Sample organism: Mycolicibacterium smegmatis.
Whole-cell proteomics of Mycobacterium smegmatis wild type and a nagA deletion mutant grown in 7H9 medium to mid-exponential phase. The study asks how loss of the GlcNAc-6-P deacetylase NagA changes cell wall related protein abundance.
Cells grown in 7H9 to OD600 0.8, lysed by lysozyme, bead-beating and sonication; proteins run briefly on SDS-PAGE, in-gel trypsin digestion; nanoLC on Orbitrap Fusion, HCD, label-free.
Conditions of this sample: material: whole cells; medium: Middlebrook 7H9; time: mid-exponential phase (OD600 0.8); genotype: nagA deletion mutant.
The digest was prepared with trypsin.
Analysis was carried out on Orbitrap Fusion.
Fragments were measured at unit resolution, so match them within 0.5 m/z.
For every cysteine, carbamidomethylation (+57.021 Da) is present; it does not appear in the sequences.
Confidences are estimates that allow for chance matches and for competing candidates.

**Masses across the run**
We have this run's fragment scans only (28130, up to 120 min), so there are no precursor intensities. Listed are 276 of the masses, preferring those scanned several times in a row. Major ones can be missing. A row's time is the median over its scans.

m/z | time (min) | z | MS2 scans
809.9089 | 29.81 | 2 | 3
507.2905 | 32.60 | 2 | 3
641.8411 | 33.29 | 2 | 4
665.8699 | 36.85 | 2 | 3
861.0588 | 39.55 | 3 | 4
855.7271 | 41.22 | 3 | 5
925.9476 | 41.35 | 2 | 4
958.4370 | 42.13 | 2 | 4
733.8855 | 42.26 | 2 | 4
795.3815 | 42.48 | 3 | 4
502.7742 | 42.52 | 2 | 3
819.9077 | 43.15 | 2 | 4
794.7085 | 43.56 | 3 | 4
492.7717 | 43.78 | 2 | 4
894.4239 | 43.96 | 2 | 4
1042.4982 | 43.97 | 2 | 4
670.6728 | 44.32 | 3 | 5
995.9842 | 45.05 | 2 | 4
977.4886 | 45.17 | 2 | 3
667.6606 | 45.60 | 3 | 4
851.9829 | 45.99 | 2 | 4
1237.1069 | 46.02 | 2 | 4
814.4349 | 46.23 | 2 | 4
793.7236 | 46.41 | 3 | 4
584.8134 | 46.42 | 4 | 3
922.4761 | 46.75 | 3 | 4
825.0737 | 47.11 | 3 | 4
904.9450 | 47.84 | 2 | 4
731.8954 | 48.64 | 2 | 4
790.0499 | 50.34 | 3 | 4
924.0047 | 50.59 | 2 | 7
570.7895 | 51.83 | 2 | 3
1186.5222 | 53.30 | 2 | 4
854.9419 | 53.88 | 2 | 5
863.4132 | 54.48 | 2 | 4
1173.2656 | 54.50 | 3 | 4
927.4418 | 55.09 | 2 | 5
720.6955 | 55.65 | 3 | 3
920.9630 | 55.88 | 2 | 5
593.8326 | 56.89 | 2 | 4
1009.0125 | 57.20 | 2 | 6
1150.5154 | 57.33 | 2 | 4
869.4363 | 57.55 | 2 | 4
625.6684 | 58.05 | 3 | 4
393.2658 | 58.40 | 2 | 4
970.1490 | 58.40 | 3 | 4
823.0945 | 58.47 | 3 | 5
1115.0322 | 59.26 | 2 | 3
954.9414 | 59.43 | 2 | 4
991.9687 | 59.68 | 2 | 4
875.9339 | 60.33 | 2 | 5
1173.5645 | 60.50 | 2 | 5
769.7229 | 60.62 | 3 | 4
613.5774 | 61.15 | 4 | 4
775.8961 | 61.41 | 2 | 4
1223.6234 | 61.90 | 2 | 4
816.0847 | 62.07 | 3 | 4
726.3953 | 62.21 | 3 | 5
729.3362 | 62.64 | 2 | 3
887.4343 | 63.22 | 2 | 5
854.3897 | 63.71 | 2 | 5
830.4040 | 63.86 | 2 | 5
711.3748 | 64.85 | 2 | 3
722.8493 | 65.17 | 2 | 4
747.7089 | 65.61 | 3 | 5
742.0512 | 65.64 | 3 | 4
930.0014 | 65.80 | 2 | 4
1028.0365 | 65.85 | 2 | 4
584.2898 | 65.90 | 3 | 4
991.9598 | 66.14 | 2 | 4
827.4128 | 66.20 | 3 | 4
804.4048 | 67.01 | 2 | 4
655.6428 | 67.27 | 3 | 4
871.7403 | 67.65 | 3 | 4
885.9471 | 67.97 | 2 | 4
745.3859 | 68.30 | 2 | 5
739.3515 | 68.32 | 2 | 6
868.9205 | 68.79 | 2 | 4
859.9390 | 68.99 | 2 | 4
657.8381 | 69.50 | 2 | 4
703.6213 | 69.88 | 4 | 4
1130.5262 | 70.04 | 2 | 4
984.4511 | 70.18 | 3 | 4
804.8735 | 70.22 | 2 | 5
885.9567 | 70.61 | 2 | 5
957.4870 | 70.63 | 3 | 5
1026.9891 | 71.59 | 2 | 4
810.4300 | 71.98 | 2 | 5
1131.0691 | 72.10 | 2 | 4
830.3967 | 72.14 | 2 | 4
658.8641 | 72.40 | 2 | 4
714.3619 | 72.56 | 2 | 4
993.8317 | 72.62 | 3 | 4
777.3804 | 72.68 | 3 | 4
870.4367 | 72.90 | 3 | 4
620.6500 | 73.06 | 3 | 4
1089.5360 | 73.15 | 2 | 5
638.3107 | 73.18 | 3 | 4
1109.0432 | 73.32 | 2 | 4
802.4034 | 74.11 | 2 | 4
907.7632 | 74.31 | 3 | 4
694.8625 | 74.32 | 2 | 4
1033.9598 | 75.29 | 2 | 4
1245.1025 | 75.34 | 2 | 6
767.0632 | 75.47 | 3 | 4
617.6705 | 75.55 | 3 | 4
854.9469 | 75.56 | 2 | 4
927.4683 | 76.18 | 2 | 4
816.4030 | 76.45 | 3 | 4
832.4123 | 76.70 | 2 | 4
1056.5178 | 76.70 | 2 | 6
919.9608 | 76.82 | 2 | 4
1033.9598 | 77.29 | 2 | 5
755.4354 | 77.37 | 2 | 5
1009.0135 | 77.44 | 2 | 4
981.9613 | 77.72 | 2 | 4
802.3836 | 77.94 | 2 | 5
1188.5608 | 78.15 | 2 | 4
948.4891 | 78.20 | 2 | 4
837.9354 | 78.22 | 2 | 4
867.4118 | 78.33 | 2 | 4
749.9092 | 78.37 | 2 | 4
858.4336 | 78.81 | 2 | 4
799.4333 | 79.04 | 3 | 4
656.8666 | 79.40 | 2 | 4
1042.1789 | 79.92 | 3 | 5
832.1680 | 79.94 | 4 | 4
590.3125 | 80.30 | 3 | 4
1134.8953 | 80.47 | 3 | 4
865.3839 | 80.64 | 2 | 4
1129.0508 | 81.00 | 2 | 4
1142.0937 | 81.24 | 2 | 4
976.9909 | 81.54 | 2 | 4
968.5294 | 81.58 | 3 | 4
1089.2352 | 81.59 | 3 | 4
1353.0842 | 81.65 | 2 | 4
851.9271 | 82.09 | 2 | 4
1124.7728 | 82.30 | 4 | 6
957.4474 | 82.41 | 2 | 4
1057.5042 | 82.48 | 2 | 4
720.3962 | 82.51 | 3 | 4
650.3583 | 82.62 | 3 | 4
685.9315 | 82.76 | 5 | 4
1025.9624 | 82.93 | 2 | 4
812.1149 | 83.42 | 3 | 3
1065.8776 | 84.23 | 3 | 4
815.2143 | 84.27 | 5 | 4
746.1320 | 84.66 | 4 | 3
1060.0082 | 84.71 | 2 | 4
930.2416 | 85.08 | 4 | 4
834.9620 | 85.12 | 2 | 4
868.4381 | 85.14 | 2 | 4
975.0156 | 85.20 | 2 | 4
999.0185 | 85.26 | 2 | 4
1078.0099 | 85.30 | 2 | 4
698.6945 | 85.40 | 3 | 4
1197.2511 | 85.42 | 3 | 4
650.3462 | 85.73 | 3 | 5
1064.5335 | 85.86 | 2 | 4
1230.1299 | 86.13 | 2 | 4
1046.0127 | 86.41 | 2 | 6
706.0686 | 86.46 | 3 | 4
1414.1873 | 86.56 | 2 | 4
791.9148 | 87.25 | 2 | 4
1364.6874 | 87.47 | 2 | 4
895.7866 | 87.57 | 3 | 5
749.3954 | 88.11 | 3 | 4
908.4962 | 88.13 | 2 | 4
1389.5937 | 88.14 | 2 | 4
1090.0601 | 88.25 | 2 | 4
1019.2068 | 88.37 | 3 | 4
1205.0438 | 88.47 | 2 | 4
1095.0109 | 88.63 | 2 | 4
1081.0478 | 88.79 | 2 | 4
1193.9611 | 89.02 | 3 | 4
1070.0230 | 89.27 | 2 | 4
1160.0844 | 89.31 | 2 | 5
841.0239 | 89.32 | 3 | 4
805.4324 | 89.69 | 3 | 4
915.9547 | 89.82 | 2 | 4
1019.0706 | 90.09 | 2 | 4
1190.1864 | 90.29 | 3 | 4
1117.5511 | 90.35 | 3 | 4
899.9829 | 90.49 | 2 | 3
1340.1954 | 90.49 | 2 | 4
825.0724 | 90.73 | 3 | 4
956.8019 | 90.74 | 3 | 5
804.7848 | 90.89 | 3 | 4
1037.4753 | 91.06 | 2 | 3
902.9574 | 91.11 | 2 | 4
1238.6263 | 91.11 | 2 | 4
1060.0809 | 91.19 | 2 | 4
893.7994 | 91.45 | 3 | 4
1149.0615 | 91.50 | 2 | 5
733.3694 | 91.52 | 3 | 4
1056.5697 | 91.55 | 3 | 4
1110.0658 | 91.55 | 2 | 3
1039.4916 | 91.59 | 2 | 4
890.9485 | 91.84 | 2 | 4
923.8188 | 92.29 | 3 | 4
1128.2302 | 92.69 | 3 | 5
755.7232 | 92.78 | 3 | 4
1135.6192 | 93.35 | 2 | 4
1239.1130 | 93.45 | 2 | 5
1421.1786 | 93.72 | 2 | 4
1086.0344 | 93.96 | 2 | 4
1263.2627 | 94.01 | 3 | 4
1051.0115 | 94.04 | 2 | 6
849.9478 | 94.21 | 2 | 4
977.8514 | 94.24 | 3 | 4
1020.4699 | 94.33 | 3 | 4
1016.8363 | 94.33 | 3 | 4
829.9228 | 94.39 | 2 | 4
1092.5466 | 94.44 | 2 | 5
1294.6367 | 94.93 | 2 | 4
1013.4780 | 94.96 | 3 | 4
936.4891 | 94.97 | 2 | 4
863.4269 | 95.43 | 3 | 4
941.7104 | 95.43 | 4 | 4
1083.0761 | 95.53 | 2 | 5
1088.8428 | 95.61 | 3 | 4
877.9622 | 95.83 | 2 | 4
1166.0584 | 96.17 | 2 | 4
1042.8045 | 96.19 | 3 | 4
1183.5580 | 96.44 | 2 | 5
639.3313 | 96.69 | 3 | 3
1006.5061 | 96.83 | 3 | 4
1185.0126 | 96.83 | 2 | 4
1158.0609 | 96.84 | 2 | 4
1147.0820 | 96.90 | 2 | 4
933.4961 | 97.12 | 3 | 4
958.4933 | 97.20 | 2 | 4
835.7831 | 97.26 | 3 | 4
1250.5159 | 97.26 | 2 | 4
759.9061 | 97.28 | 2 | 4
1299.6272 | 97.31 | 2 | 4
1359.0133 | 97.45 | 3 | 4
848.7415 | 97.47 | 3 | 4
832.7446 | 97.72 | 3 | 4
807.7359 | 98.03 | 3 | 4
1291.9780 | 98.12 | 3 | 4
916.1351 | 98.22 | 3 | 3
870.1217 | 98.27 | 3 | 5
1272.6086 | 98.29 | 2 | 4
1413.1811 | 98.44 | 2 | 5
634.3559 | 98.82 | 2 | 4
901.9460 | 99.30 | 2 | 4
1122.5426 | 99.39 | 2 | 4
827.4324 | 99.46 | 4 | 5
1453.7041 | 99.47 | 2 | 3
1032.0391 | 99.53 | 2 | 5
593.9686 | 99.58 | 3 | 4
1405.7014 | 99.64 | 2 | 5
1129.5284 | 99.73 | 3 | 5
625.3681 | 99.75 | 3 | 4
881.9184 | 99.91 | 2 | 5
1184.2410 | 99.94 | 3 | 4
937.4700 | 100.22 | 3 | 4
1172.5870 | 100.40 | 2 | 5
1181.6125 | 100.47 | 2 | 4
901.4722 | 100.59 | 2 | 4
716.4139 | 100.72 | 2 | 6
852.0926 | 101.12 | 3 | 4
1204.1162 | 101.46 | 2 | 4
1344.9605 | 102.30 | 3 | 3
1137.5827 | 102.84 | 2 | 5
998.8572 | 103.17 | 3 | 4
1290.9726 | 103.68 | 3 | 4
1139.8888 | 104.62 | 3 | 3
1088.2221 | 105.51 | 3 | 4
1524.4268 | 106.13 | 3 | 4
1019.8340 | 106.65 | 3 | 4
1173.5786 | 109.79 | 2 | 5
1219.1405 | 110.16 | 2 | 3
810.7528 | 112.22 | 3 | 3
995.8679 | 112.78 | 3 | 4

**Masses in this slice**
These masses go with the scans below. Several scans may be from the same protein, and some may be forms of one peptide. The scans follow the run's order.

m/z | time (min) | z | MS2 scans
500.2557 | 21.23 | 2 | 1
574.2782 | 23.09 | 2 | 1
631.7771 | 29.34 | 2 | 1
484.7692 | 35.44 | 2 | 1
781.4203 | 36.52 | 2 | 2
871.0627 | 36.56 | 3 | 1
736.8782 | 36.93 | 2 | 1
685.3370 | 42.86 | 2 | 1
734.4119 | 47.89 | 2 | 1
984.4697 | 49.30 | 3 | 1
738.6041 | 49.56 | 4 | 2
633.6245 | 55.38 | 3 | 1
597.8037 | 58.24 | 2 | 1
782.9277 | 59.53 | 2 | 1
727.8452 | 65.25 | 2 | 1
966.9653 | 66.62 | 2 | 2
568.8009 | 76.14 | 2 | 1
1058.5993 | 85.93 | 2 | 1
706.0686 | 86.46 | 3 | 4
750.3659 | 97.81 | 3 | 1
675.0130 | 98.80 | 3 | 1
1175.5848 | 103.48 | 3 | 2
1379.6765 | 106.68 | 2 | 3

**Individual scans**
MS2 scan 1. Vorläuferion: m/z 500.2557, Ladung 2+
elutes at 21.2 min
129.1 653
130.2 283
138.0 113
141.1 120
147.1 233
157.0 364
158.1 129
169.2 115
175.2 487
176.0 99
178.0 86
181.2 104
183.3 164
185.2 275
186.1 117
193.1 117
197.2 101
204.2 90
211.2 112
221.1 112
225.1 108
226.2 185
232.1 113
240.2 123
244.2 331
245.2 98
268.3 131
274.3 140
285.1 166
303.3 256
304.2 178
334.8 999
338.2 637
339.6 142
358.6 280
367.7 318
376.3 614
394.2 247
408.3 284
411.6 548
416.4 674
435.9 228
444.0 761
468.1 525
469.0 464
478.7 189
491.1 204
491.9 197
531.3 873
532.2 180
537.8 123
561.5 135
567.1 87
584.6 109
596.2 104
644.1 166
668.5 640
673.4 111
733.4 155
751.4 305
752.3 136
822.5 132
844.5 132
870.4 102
Top hit: LAM[Oxidation]HDLAGR
Conf.: 99%
Source protein: DNA polymerase I (polA, I7G3P9)
Annotated peaks:
175.2: y1 +R
232.1: y2 +G
303.3: y3 +A
416.4: y4 +L
531.3: y5 +D
668.5: y6 +H
334.8: y6++
408.3: y7++ +M[Oxidation]
444.0: y8++ +A
185.2: b2 +LA
157.0: a2 or y1-H2O
532.2: y5 13C

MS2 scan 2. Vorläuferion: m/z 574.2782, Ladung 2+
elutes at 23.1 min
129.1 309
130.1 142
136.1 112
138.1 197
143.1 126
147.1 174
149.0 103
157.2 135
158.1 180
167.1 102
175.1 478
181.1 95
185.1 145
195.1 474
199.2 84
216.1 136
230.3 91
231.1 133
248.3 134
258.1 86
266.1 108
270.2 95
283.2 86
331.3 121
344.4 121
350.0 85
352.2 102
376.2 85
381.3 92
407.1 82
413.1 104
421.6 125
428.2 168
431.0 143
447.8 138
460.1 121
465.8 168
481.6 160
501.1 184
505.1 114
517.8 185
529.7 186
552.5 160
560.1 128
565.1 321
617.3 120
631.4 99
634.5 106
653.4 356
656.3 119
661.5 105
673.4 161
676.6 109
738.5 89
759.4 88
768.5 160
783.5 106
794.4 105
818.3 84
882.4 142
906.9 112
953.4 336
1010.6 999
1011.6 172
Top hit: HGANDTYTLR
Conf.: 99%
Source protein: Galactan 5-O-arabinofuranosyltransferase (aftA, A0R611)
Annotated peaks:
175.1: y1 +R
552.5: y4 +YTL
653.4: y5 +T
768.5: y6 +D
882.4: y7 +N
953.4: y8 +A
1010.6: y9 +G
195.1: b2 +HG
266.1: b3 +A
759.4: b7
157.2: y1-H2O
158.1: y1-NH3
270.2: y2-H2O
167.1: a2
352.2: a4
565.1: p-H2O++
136.1: imm Y
1011.6: y9 13C

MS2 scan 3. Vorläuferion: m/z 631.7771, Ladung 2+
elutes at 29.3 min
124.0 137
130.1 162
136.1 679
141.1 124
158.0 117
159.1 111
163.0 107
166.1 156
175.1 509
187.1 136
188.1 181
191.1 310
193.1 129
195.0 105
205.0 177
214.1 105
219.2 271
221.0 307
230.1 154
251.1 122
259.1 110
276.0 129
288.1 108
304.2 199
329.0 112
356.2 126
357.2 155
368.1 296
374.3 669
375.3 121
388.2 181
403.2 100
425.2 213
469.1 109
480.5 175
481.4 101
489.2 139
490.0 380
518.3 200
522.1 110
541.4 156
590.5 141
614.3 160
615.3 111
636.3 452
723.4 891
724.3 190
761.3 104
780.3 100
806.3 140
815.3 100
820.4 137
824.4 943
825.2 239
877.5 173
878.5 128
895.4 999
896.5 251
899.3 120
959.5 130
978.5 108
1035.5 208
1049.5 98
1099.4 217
Top hit: YGM[Oxidation]ATSFDQAR
Conf.: 99%
Source protein: Carbamoyl phosphate synthase large chain (carB, A0QWS5)
Annotated peaks:
175.1: y1 +R
374.3: y3 +QA
489.2: y4 +D
636.3: y5 +F
723.4: y6 +S
824.4: y7 +T
895.4: y8 +A
1099.4: y10 +GM[Oxidation]
221.0: b2 +YG
368.1: b3 +M[Oxidation]
356.2: y3-H2O
357.2: y3-NH3
806.3: y7-H2O
193.1: a2
375.3: y3 13C
724.3: y6 13C
825.2: y7 13C
896.5: y8 13C

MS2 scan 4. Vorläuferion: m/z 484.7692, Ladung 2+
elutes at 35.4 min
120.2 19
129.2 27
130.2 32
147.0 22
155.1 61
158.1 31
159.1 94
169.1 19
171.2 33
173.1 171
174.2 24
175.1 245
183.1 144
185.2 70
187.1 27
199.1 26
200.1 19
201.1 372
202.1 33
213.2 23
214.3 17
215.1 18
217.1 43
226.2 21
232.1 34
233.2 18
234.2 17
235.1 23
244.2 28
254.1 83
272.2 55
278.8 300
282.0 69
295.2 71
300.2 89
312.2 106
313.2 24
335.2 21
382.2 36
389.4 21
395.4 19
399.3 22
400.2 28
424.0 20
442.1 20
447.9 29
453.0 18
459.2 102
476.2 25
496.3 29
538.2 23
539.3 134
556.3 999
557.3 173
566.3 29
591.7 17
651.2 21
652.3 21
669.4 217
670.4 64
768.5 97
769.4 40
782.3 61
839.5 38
Top hit: EAVLPFHR
Conf.: 99%
Source protein: Carbamoyl phosphate synthase large chain (carB, A0QWS5)
Annotated peaks:
175.1: y1 +R
312.2: y2 +H
459.2: y3 +F
556.3: y4 +P
278.8: y4++
669.4: y5 +L
335.2: y5++
768.5: y6 +V
839.5: y7 +A
201.1: b2 +EA
300.2: b3 +V
158.1: y1-NH3
295.2: y2-NH3
539.3: y4-NH3
183.1: b2-H2O
173.1: a2
272.2: a3
557.3: y4 13C
670.4: y5 13C
769.4: y6 13C

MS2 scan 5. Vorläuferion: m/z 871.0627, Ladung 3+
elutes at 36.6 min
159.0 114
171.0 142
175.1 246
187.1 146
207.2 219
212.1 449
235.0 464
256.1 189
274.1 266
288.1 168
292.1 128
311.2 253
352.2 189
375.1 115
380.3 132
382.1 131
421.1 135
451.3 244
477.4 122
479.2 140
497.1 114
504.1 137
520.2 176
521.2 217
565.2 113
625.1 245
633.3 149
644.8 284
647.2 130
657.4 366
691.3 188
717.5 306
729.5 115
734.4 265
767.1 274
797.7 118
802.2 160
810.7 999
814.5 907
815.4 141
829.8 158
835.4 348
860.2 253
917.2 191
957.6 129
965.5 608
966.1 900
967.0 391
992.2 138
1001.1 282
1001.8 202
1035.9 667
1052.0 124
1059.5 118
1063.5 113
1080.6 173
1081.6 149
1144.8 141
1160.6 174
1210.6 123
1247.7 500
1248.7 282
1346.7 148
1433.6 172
Top hit: no peptide assigned

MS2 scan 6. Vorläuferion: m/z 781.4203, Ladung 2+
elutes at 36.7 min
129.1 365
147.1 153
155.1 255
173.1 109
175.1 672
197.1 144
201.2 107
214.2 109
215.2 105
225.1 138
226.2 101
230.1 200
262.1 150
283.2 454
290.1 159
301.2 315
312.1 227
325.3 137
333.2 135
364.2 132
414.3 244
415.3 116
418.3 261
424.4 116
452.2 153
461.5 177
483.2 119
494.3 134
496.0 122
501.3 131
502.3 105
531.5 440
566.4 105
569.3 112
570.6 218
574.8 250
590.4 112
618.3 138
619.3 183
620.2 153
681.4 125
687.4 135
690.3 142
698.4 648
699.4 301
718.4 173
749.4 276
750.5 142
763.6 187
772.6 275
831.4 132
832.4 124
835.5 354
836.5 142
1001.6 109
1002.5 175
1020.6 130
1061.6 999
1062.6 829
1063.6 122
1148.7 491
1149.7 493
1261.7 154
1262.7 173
Top hit: ATQLSPEHPVLVDR
Conf.: 99%
Source protein: Carbamoyl phosphate synthase large chain (carB, A0QWS5)
Annotated peaks:
175.1: y1 +R
290.1: y2 +D
502.3: y4 +LV
698.4: y6 +PV
835.5: y7 +H
418.3: y7++
1061.6: y9 +PE
531.5: y9++
1148.7: y10 +S
574.8: y10++
1261.7: y11 +L
173.1: b2 +AT
301.2: b3 +Q
414.3: b4 +L
501.3: b5 +S
681.4: y6-NH3
155.1: b2-H2O
283.2: b3-H2O
772.6: p-H2O++
699.4: y6 13C
836.5: y7 13C
1062.6: y9 13C

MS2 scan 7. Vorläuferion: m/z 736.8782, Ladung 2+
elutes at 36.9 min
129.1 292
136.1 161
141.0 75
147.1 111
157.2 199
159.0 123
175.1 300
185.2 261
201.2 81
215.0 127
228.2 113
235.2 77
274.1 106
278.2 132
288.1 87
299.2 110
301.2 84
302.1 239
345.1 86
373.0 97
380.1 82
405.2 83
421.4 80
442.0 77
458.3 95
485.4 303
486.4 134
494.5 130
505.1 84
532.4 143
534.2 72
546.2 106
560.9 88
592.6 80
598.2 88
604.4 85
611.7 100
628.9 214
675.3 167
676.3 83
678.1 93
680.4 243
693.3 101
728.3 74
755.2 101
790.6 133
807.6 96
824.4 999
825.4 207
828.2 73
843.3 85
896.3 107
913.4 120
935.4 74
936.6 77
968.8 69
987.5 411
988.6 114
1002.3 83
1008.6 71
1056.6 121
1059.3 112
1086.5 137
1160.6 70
Top hit: LASDVYPNQPNVR
Conf.: 99%
Source protein: Galactan 5-O-arabinofuranosyltransferase (aftA, A0R611)
Annotated peaks:
175.1: y1 +R
274.1: y2 +V
485.4: y4 +PN
824.4: y7 +PNQ
987.5: y8 +Y
494.5: y8++
1086.5: y9 +V
680.4: y12++ +ASD
185.2: b2 +LA
458.3: a5
157.2: a2 or y1-H2O
136.1: imm Y
825.4: y7 13C

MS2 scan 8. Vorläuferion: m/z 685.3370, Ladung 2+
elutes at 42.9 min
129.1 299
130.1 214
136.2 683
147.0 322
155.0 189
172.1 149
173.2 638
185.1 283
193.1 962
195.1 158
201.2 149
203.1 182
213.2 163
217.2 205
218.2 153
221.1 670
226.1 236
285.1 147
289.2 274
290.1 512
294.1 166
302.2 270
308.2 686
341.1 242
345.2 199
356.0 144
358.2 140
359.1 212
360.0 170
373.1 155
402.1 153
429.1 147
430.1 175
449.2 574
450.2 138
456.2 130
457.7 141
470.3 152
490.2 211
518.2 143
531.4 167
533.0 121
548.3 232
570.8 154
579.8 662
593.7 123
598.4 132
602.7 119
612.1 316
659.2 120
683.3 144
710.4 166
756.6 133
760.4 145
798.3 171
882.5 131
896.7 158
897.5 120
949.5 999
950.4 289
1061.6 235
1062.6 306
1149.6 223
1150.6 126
Top hit: FPGADATLTTTM[Oxidation]K
Conf.: 90%
Source protein: Carbamoyl phosphate synthase large chain (carB, A0QWS5)
Annotated peaks:
147.0: y1 +K
294.1: y2 +M[Oxidation]
710.4: y6
882.5: y8 +AT
612.1: y12++
302.2: b3 +FPG
373.1: b4 +A
129.1: y1-H2O
470.3: b5-H2O
217.2: a2
345.2: a4

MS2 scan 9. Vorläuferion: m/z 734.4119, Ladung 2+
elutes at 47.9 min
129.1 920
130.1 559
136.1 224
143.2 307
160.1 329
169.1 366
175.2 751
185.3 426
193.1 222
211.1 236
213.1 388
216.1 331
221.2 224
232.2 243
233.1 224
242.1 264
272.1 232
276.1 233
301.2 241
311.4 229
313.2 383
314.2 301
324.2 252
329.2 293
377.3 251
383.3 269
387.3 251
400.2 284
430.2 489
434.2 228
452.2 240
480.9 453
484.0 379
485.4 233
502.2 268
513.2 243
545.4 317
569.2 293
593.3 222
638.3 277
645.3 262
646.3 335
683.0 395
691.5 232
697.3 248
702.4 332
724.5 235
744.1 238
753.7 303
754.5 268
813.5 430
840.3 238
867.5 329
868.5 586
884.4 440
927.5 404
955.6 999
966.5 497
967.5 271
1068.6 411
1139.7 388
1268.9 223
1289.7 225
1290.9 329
Top hit: KAEAIAAVPDDLVR
Conf.: 99%
Source protein: Oxidoreductase (MSMEG_1566, A0QSQ7)
Annotated peaks:
175.2: y1 +R
387.3: y3 +LV
502.2: y4 +D
813.5: y7 +VPD
884.4: y8 +A
955.6: y9 +A
1068.6: y10 +I
1139.7: y11 +A
329.2: b3 +KAE
400.2: b4 +A
513.2: b5 +I
754.5: b8 +AAV
966.5: b10 +PD
484.0: b10++
697.3: y6-NH3
383.3: b4-NH3
301.2: a3
967.5: b10 13C

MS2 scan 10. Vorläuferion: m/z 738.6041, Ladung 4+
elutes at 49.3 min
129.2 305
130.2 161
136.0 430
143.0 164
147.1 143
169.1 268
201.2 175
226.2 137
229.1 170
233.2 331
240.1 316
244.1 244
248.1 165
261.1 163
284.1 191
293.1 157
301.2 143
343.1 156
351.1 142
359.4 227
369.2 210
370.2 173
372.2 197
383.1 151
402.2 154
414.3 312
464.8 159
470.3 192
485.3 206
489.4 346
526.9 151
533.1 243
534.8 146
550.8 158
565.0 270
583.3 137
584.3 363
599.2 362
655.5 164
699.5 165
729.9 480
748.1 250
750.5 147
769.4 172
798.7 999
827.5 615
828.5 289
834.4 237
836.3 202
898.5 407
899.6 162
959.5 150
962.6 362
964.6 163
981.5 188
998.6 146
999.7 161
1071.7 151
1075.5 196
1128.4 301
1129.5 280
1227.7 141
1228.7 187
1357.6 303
Top hit: TPYHYSSYELDPAAETEVAPQTEKPK
Conf.: 90%
Source protein: Carbamoyl phosphate synthase large chain (carB, A0QWS5)
Annotated peaks:
147.1: y1 +K
244.1: y2 +P
372.2: y3 +K
827.5: y7
414.3: y7++
898.5: y8 +A
1227.7: y11 +TEV
836.3: b7
1128.4: b9 +YE
129.2: y1-H2O
565.0: b9++ or y16-H2O+++
798.7: y15++ or b14++
136.0: imm Y
828.5: y7 13C
899.6: y8 13C

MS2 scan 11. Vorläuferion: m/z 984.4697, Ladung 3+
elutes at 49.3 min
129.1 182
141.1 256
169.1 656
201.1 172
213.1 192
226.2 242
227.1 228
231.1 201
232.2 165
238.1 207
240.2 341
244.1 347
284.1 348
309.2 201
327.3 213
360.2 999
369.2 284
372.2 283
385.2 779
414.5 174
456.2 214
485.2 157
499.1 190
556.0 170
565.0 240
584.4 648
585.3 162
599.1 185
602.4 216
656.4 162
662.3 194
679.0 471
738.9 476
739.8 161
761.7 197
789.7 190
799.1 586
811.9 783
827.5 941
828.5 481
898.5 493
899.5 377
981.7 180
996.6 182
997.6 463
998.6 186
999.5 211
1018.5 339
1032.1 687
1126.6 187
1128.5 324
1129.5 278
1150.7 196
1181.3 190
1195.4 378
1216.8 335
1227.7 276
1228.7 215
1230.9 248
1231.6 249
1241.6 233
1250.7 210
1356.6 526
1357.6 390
The same neutral mass as scan 10, at another charge and at about the same time. The peaks in common include that scan's b9, y2, y3, y7, y7++, y8 and y11.
Top hit: TPYHYSSYELDPAAETEVAPQTEKPK
Conf.: 99%
Source protein: Carbamoyl phosphate synthase large chain (carB, A0QWS5)
Annotated peaks:
244.1: y2 +PK
372.2: y3 +K
602.4: y5 +TE
827.5: y7 +PQ
414.5: y7++
898.5: y8 +A
997.6: y9 +V
1126.6: y10 +E
1227.7: y11 +T
499.1: b4
662.3: b5 +Y
999.5: b8 +SSY
1128.5: b9 +E
1241.6: b10 +L
129.1: y1-H2O
226.2: y2-H2O
1018.5: b18-H2O++
679.0: b11++ or y12++
1356.6: y12 or b11
828.5: y7 13C
998.6: y9 13C
1129.5: b9 13C
1228.7: y11 13C

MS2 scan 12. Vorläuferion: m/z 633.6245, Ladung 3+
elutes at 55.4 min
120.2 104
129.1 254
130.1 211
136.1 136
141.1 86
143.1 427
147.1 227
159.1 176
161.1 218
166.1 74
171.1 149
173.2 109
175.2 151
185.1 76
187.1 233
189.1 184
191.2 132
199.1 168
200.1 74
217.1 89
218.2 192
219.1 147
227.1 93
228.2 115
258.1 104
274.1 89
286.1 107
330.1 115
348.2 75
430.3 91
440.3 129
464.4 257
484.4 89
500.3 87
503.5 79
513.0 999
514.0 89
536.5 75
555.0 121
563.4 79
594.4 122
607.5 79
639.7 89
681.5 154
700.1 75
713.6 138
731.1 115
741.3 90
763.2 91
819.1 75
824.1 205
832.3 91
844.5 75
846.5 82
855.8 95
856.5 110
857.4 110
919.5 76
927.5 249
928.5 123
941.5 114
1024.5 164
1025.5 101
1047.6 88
Top hit: STGEVM[Oxidation]GIDHDFGTAFAK
Conf.: 99%
Source protein: Carbamoyl phosphate synthase large chain (carB, A0QWS5)
Annotated peaks:
147.1: y1 +K
218.2: y2 +A
594.4: y6
741.3: y7 +F
856.5: y8 +D
555.0: y10++ +DH
639.7: y12++ +GI
713.6: y13++ +M[Oxidation]
763.2: y14++ +V
855.8: y16++ +GE
189.1: b2 +ST
129.1: y1-H2O
348.2: y3-NH3
171.1: b2-H2O
228.2: b3-H2O
513.0: b10-H2O++
161.1: a2
120.2: imm F

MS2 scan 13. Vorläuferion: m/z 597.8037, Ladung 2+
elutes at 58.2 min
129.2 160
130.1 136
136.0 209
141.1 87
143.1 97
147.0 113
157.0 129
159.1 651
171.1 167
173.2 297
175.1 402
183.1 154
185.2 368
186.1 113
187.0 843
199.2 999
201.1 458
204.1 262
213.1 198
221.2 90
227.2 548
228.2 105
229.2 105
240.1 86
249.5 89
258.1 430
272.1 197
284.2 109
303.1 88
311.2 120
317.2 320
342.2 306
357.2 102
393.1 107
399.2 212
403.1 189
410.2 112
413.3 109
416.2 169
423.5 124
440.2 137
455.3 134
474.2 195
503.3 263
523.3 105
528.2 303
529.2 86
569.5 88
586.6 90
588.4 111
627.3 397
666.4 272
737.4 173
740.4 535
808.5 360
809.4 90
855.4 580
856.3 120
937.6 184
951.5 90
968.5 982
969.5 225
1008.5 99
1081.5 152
Top hit: DAAEAAYSVIGK
Conf.: 99%
Source protein: DNA polymerase I (polA, I7G3P9)
Annotated peaks:
147.0: y1 +K
204.1: y2 +G
317.2: y3 +I
416.2: y4 +V
503.3: y5 +S
666.4: y6 +Y
737.4: y7 +A
808.5: y8 +A
937.6: y9 +E
1008.5: y10 +A
187.0: b2 +DA
258.1: b3 +A
129.2: y1-H2O
240.1: b3-H2O
440.2: b5-H2O
159.1: a2
136.0: imm Y
809.4: y8 13C

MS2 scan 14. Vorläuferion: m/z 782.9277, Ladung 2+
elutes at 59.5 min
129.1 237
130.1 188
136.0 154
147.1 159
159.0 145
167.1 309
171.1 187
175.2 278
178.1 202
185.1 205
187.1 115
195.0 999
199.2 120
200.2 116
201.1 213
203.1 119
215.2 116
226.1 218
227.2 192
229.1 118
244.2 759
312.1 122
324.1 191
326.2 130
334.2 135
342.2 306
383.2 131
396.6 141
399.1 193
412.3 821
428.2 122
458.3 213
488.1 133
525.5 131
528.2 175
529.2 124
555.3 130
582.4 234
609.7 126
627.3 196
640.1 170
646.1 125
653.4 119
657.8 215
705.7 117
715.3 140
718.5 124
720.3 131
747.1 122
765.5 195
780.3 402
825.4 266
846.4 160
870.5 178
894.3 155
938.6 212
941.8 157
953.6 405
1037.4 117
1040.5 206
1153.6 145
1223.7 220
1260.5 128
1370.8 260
Top hit: GHFGEVLTAAGLPAPK
Conf.: 99%
Source protein: Carbamoyl phosphate synthase large chain (carB, A0QWS5)
Annotated peaks:
147.1: y1 +K
244.2: y2 +P
412.3: y4 +PA
582.4: y6 +GL
653.4: y7 +A
825.4: y9 +TA
938.6: y10 +L
1223.7: y13 +GEV
1370.8: y14 +F
195.0: b2 +GH
342.2: b3 +F
399.1: b4 +G
528.2: b5 +E
627.3: b6 +V
1040.5: b11
1153.6: b12 +L
129.1: y1-H2O
226.1: y2-H2O
324.1: b3-H2O
167.1: a2

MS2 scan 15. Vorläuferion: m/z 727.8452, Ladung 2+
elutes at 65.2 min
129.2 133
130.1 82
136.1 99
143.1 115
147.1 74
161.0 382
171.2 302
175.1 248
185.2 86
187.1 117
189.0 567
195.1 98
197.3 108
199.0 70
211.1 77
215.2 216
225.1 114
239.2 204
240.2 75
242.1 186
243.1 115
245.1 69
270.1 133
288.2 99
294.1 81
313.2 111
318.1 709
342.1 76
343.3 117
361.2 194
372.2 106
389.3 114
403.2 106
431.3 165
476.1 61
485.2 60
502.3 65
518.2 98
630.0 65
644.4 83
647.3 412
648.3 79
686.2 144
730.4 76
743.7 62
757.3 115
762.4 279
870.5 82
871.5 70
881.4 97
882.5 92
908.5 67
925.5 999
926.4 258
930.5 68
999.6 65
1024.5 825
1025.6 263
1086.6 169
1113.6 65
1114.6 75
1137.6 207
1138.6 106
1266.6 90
Top hit: GMEIVYDEETLR
Conf.: 99%
Source protein: Carbamoyl phosphate synthase large chain (carB, A0QWS5)
Annotated peaks:
175.1: y1 +R
288.2: y2 +L
389.3: y3 +T
518.2: y4 +E
647.3: y5 +E
762.4: y6 +D
925.5: y7 +Y
1024.5: y8 +V
1137.6: y9 +I
1266.6: y10 +E
189.0: b2 +GM
318.1: b3 +E
431.3: b4 +I
270.1: y2-H2O
372.2: y3-NH3
908.5: y7-NH3
171.2: b2-H2O
161.0: a2
403.2: a4
502.3: a5
136.1: imm Y
648.3: y5 13C
926.4: y7 13C
1025.6: y8 13C
1138.6: y9 13C

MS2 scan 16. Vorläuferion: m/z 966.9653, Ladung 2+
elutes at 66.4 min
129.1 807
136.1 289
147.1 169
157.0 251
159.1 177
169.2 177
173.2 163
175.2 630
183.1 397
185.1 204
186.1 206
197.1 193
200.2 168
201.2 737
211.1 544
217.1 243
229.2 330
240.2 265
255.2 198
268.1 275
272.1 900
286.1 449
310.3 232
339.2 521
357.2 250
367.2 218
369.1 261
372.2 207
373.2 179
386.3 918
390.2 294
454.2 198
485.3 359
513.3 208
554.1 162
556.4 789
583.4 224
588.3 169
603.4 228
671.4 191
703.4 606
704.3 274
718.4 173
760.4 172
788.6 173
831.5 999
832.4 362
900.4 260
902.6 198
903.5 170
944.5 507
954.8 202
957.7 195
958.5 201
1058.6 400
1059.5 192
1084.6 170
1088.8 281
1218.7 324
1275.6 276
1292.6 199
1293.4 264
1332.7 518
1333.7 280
Top hit: EVGVDTGGCNIQFAVNPR
Conf.: 99%
Source protein: Carbamoyl phosphate synthase large chain (carB, A0QWS5)
Annotated peaks:
175.2: y1 +R
272.1: y2 +P
386.3: y3 +N
485.3: y4 +V
556.4: y5 +A
703.4: y6 +F
831.5: y7 +Q
944.5: y8 +I
1058.6: y9 +N
1218.7: y10 +C
1275.6: y11 +G
1332.7: y12 +G
902.6: y17++
229.2: b2 +EV
286.1: b3 +G
157.0: y1-H2O
255.2: y2-NH3
369.1: y3-NH3
211.1: b2-H2O
268.1: b3-H2O
367.2: b4-H2O
583.4: b6-H2O
1084.6: b11-H2O
201.2: a2
357.2: a4
704.3: y6 13C
832.4: y7 13C
1059.5: y9 13C
1333.7: y12 13C

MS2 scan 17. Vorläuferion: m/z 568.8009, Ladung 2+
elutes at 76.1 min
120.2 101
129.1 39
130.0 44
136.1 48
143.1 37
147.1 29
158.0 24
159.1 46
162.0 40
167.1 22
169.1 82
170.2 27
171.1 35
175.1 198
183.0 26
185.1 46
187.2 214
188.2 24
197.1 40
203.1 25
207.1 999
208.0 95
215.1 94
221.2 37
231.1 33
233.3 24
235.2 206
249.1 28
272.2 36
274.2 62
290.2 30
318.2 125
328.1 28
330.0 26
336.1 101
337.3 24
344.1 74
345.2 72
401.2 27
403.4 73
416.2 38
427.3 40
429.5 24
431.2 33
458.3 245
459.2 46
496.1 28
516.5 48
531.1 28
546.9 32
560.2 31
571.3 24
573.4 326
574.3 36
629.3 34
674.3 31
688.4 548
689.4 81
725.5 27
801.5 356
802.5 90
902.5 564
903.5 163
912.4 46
Top hit: SFTLDDLAVR
Conf.: 99%
Source protein: DNA polymerase I (polA, I7G3P9)
Annotated peaks:
175.1: y1 +R
274.2: y2 +V
458.3: y4 +LA
573.4: y5 +D
688.4: y6 +D
801.5: y7 +L
401.2: y7++
902.5: y8 +T
235.2: b2 +SF
336.1: b3 +T
318.2: b3-H2O
431.2: b4-H2O
207.1: a2
120.2: imm F
459.2: y4 13C
574.3: y5 13C
689.4: y6 13C
802.5: y7 13C
903.5: y8 13C

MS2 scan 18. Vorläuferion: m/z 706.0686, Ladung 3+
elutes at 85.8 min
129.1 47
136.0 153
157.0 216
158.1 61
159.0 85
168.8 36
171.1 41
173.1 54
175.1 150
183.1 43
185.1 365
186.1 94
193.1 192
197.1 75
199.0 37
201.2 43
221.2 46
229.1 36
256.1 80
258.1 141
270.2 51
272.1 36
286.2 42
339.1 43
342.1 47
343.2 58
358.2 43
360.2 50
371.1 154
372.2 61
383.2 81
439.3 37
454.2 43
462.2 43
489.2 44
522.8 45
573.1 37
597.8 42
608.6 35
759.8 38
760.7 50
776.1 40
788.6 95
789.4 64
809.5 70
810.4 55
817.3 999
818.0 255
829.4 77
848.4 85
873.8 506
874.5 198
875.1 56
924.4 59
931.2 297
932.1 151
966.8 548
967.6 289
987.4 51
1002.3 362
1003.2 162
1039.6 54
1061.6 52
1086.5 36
Top hit: IAADIGYPVLVRPSYVLGGR
Conf.: 99%
Source protein: Carbamoyl phosphate synthase large chain (carB, A0QWS5)
Annotated peaks:
175.1: y1 +R
848.4: y8
788.6: y14++
817.3: y15++ +G
873.8: y16++ +I
931.2: y17++ +D
966.8: y18++ +A
1002.3: y19++ +A
185.1: b2 +IA
256.1: b3 +A
371.1: b4 +D
272.1: y3-NH3
987.4: y9-NH3
1086.5: y10-NH3
157.0: a2 or y1-H2O
136.0: imm Y

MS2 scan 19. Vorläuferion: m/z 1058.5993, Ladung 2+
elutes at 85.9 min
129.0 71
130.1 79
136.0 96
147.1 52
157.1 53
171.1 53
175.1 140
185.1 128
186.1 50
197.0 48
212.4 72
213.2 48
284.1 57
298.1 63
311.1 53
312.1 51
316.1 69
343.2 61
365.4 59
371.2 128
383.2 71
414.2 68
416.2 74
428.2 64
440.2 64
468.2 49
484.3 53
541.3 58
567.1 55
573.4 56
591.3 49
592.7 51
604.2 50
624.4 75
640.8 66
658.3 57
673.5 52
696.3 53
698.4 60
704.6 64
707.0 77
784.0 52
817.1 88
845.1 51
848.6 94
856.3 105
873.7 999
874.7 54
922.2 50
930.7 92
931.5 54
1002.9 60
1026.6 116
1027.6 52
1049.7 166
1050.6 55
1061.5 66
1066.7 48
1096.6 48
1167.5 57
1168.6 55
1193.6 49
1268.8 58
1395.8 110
The same neutral mass as scan 18, in a different charge state and at about the same time. Shared peaks include scan 18's b2, b4, y1, y8, y15++ and y16++.
Top hit: IAADIGYPVLVRPSYVLGGR
Conf.: 90%
Source protein: Carbamoyl phosphate synthase large chain (carB, A0QWS5)
Annotated peaks:
175.1: y1 +R
848.6: y8
707.0: y13++
817.1: y15++ +GY
873.7: y16++ +I
185.1: b2 +IA
371.2: b4 +AD
541.3: b6 +IG
704.6: b7 +Y
1268.8: b12
1395.8: y13-NH3
343.2: a4
1049.7: p-H2O++
136.0: imm Y

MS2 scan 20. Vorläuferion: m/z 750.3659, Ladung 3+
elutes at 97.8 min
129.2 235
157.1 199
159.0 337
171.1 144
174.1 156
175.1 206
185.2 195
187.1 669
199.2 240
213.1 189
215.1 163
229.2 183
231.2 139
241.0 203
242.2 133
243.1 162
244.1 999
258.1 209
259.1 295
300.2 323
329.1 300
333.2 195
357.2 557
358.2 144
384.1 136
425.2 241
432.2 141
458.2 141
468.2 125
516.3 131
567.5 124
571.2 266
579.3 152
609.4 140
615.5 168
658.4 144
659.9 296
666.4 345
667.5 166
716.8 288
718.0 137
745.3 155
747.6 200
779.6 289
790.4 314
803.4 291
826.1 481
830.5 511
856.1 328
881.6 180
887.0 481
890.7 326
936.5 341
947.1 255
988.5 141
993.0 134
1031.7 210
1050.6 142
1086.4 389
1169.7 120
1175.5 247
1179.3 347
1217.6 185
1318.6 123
Top hit: DAGLIEAFNTGEDLHSFVASR
Conf.: 99%
Source protein: DNA polymerase I (polA, I7G3P9)
Annotated peaks:
175.1: y1 +R
333.2: y3 +AS
432.2: y4 +V
579.3: y5 +F
666.4: y6 +S
803.4: y7 +H
516.3: y9++ +DL
1217.6: y11 +GE
609.4: y11++
1318.6: y12 +T
659.9: y12++
716.8: y13++ +N
790.4: y14++ +F
826.1: y15++ +A
890.7: y16++ +E
947.1: y17++ +I
187.1: b2 +DA
244.1: b3 +G
357.2: b4 +L
300.2: b6++ +IE
157.1: y1-H2O
881.6: y16-H2O++
658.4: b13-H2O++
159.0: a2
358.2: b4 13C

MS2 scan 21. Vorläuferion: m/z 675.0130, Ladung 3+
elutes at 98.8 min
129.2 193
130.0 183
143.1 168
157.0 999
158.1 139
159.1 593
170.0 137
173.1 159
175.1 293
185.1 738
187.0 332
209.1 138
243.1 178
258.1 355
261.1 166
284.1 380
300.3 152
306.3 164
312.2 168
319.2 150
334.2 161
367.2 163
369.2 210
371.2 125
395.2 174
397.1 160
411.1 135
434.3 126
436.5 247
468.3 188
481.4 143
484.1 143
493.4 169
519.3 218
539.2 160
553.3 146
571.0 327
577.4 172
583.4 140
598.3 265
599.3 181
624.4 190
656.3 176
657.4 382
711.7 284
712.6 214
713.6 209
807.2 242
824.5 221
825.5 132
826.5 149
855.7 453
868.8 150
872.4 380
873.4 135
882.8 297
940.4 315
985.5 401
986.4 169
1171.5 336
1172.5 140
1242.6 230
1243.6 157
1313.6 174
Top hit: ALEPGELAAWLSEHSLGSR
Conf.: 99%
Source protein: DNA polymerase I (polA, I7G3P9)
Annotated peaks:
175.1: y1 +R
319.2: y3 +GS
519.3: y5 +SL
656.3: y6 +H
872.4: y8 +SE
985.5: y9 +L
493.4: y9++
1171.5: y10 +W
1242.6: y11 +A
1313.6: y12 +A
657.4: y12++
807.2: y15++ +GEL
855.7: y16++ +P
571.0: y16+++
185.1: b2 +AL
411.1: b4 +EP
468.3: b5 +G
577.4: y10-H2O++
157.0: a2 or y1-H2O
159.1: imm W
873.4: y8 13C
986.4: y9 13C
1172.5: y10 13C
1243.6: y11 13C

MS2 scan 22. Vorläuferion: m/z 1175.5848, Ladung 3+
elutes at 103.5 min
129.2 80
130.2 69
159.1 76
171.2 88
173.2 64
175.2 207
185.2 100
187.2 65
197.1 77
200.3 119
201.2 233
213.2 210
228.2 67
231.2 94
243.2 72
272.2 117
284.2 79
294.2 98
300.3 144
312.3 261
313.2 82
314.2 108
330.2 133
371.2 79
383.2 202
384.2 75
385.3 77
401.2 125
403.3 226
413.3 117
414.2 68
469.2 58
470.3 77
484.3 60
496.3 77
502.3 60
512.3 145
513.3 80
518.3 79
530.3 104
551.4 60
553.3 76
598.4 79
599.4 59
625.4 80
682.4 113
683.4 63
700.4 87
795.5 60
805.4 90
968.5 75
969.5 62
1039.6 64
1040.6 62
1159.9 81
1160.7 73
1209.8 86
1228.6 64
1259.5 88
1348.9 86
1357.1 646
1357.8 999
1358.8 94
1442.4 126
Top hit: ETVAELGLPVVVRPSFTMGGLGSGMAYSAEDVER
Conf.: 90%
Source protein: Carbamoyl phosphate synthase large chain (carB, A0QWS5)
Annotated peaks:
175.2: y1 +R
403.3: y3 +VE
518.3: y4 +D
805.4: y7 +SAE
968.5: y8 +Y
1039.6: y9 +A
1159.9: y22++
1357.1: y26++
231.2: b2 +ET
330.2: b3 +V
401.2: b4 +A
201.2: b4++
530.3: b5 +E
700.4: b7 +LG
385.3: y3-H2O
213.2: b2-H2O
312.3: b3-H2O
383.2: b4-H2O
512.3: b5-H2O
625.4: b6-H2O
795.5: b8-H2O
502.3: a5
682.4: b7-H2O or b13++
384.2: b4-H2O 13C

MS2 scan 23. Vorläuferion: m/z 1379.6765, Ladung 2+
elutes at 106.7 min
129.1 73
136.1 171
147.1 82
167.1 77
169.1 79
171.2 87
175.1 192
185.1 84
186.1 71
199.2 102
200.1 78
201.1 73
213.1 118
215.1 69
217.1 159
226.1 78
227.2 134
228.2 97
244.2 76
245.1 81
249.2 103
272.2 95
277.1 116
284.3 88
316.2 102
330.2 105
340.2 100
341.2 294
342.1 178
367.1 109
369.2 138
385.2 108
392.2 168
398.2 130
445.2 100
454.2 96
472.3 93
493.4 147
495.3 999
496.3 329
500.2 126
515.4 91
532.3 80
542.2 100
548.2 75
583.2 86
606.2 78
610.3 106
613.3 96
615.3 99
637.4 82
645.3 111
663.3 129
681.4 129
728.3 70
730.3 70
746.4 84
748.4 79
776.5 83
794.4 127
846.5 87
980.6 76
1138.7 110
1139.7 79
Top hit: YIDTSTLTPEDEAALASWLADPGPPK
Conf.: 99%
Source protein: DNA polymerase I (polA, I7G3P9)
Annotated peaks:
147.1: y1 +K
244.2: y2 +P
341.2: y3 +P
398.2: y4 +G
495.3: y5 +P
610.3: y6 +D
980.6: y9 +WLA
1138.7: y11 +AS
277.1: b2 +YI
392.2: b3 +D
493.4: b4 +T
129.1: y1-H2O
226.1: y2-H2O
249.2: a2
663.3: b6-H2O or y7-H2O
681.4: b6 or y7
776.5: y8-H2O or b7-H2O
794.4: b7 or y8
496.3: y5 13C
1139.7: y11 13C

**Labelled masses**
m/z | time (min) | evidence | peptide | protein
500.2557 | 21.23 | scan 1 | LAM[Oxidation]HDLAGR | polA
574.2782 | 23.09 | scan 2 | HGANDTYTLR | aftA
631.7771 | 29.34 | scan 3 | YGM[Oxidation]ATSFDQAR | carB
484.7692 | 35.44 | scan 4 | EAVLPFHR | carB
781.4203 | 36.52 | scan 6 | ATQLSPEHPVLVDR | carB
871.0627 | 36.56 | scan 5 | not assigned | -
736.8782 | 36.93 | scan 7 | LASDVYPNQPNVR | aftA
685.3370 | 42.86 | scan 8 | FPGADATLTTTM[Oxidation]K | carB
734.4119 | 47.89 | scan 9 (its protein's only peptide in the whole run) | KAEAIAAVPDDLVR | Oxidoreductase (A0QSQ7) (rests on one peptide)
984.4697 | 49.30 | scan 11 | TPYHYSSYELDPAAETEVAPQTEKPK | carB
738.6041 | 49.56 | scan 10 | TPYHYSSYELDPAAETEVAPQTEKPK | carB
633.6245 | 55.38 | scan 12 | STGEVM[Oxidation]GIDHDFGTAFAK | carB
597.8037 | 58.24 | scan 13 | DAAEAAYSVIGK | polA
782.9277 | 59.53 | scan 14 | GHFGEVLTAAGLPAPK | carB
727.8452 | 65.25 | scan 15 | GMEIVYDEETLR | carB
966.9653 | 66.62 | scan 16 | EVGVDTGGCNIQFAVNPR | carB
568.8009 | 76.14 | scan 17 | SFTLDDLAVR | polA
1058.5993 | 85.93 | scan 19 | IAADIGYPVLVRPSYVLGGR | carB
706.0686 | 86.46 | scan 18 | IAADIGYPVLVRPSYVLGGR | carB
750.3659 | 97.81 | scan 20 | DAGLIEAFNTGEDLHSFVASR | polA
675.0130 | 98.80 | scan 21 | ALEPGELAAWLSEHSLGSR | polA
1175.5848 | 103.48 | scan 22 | ETVAELGLPVVVRPSFTMGGLGSGMAYSAEDVER | carB
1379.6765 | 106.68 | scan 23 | YIDTSTLTPEDEAALASWLADPGPPK | polA

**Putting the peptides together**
- Scans 1, 13, 17, 20, 21 and 23: 6 peptides of DNA polymerase I (polA, I7G3P9). These scans cover residues 324-342, 372-397, 404-412, 436-445, 544-555 and 699-719 of its 908 residues.
- Scans 2 and 7: 2 peptides of Galactan 5-O-arabinofuranosyltransferase (aftA, A0R611). These scans cover residues 562-584 of its 624 residues.
- Scans 3, 4, 6, 8, 10, 11, 12, 14, 15, 16, 18, 19 and 22: 11 peptides of Carbamoyl phosphate synthase large chain (carB, A0QWS5). These scans cover residues 162-195, 279-296, 371-383, 542-567, 690-716, 718-749, 755-768, 916-923 and 942-959 of its 1115 residues.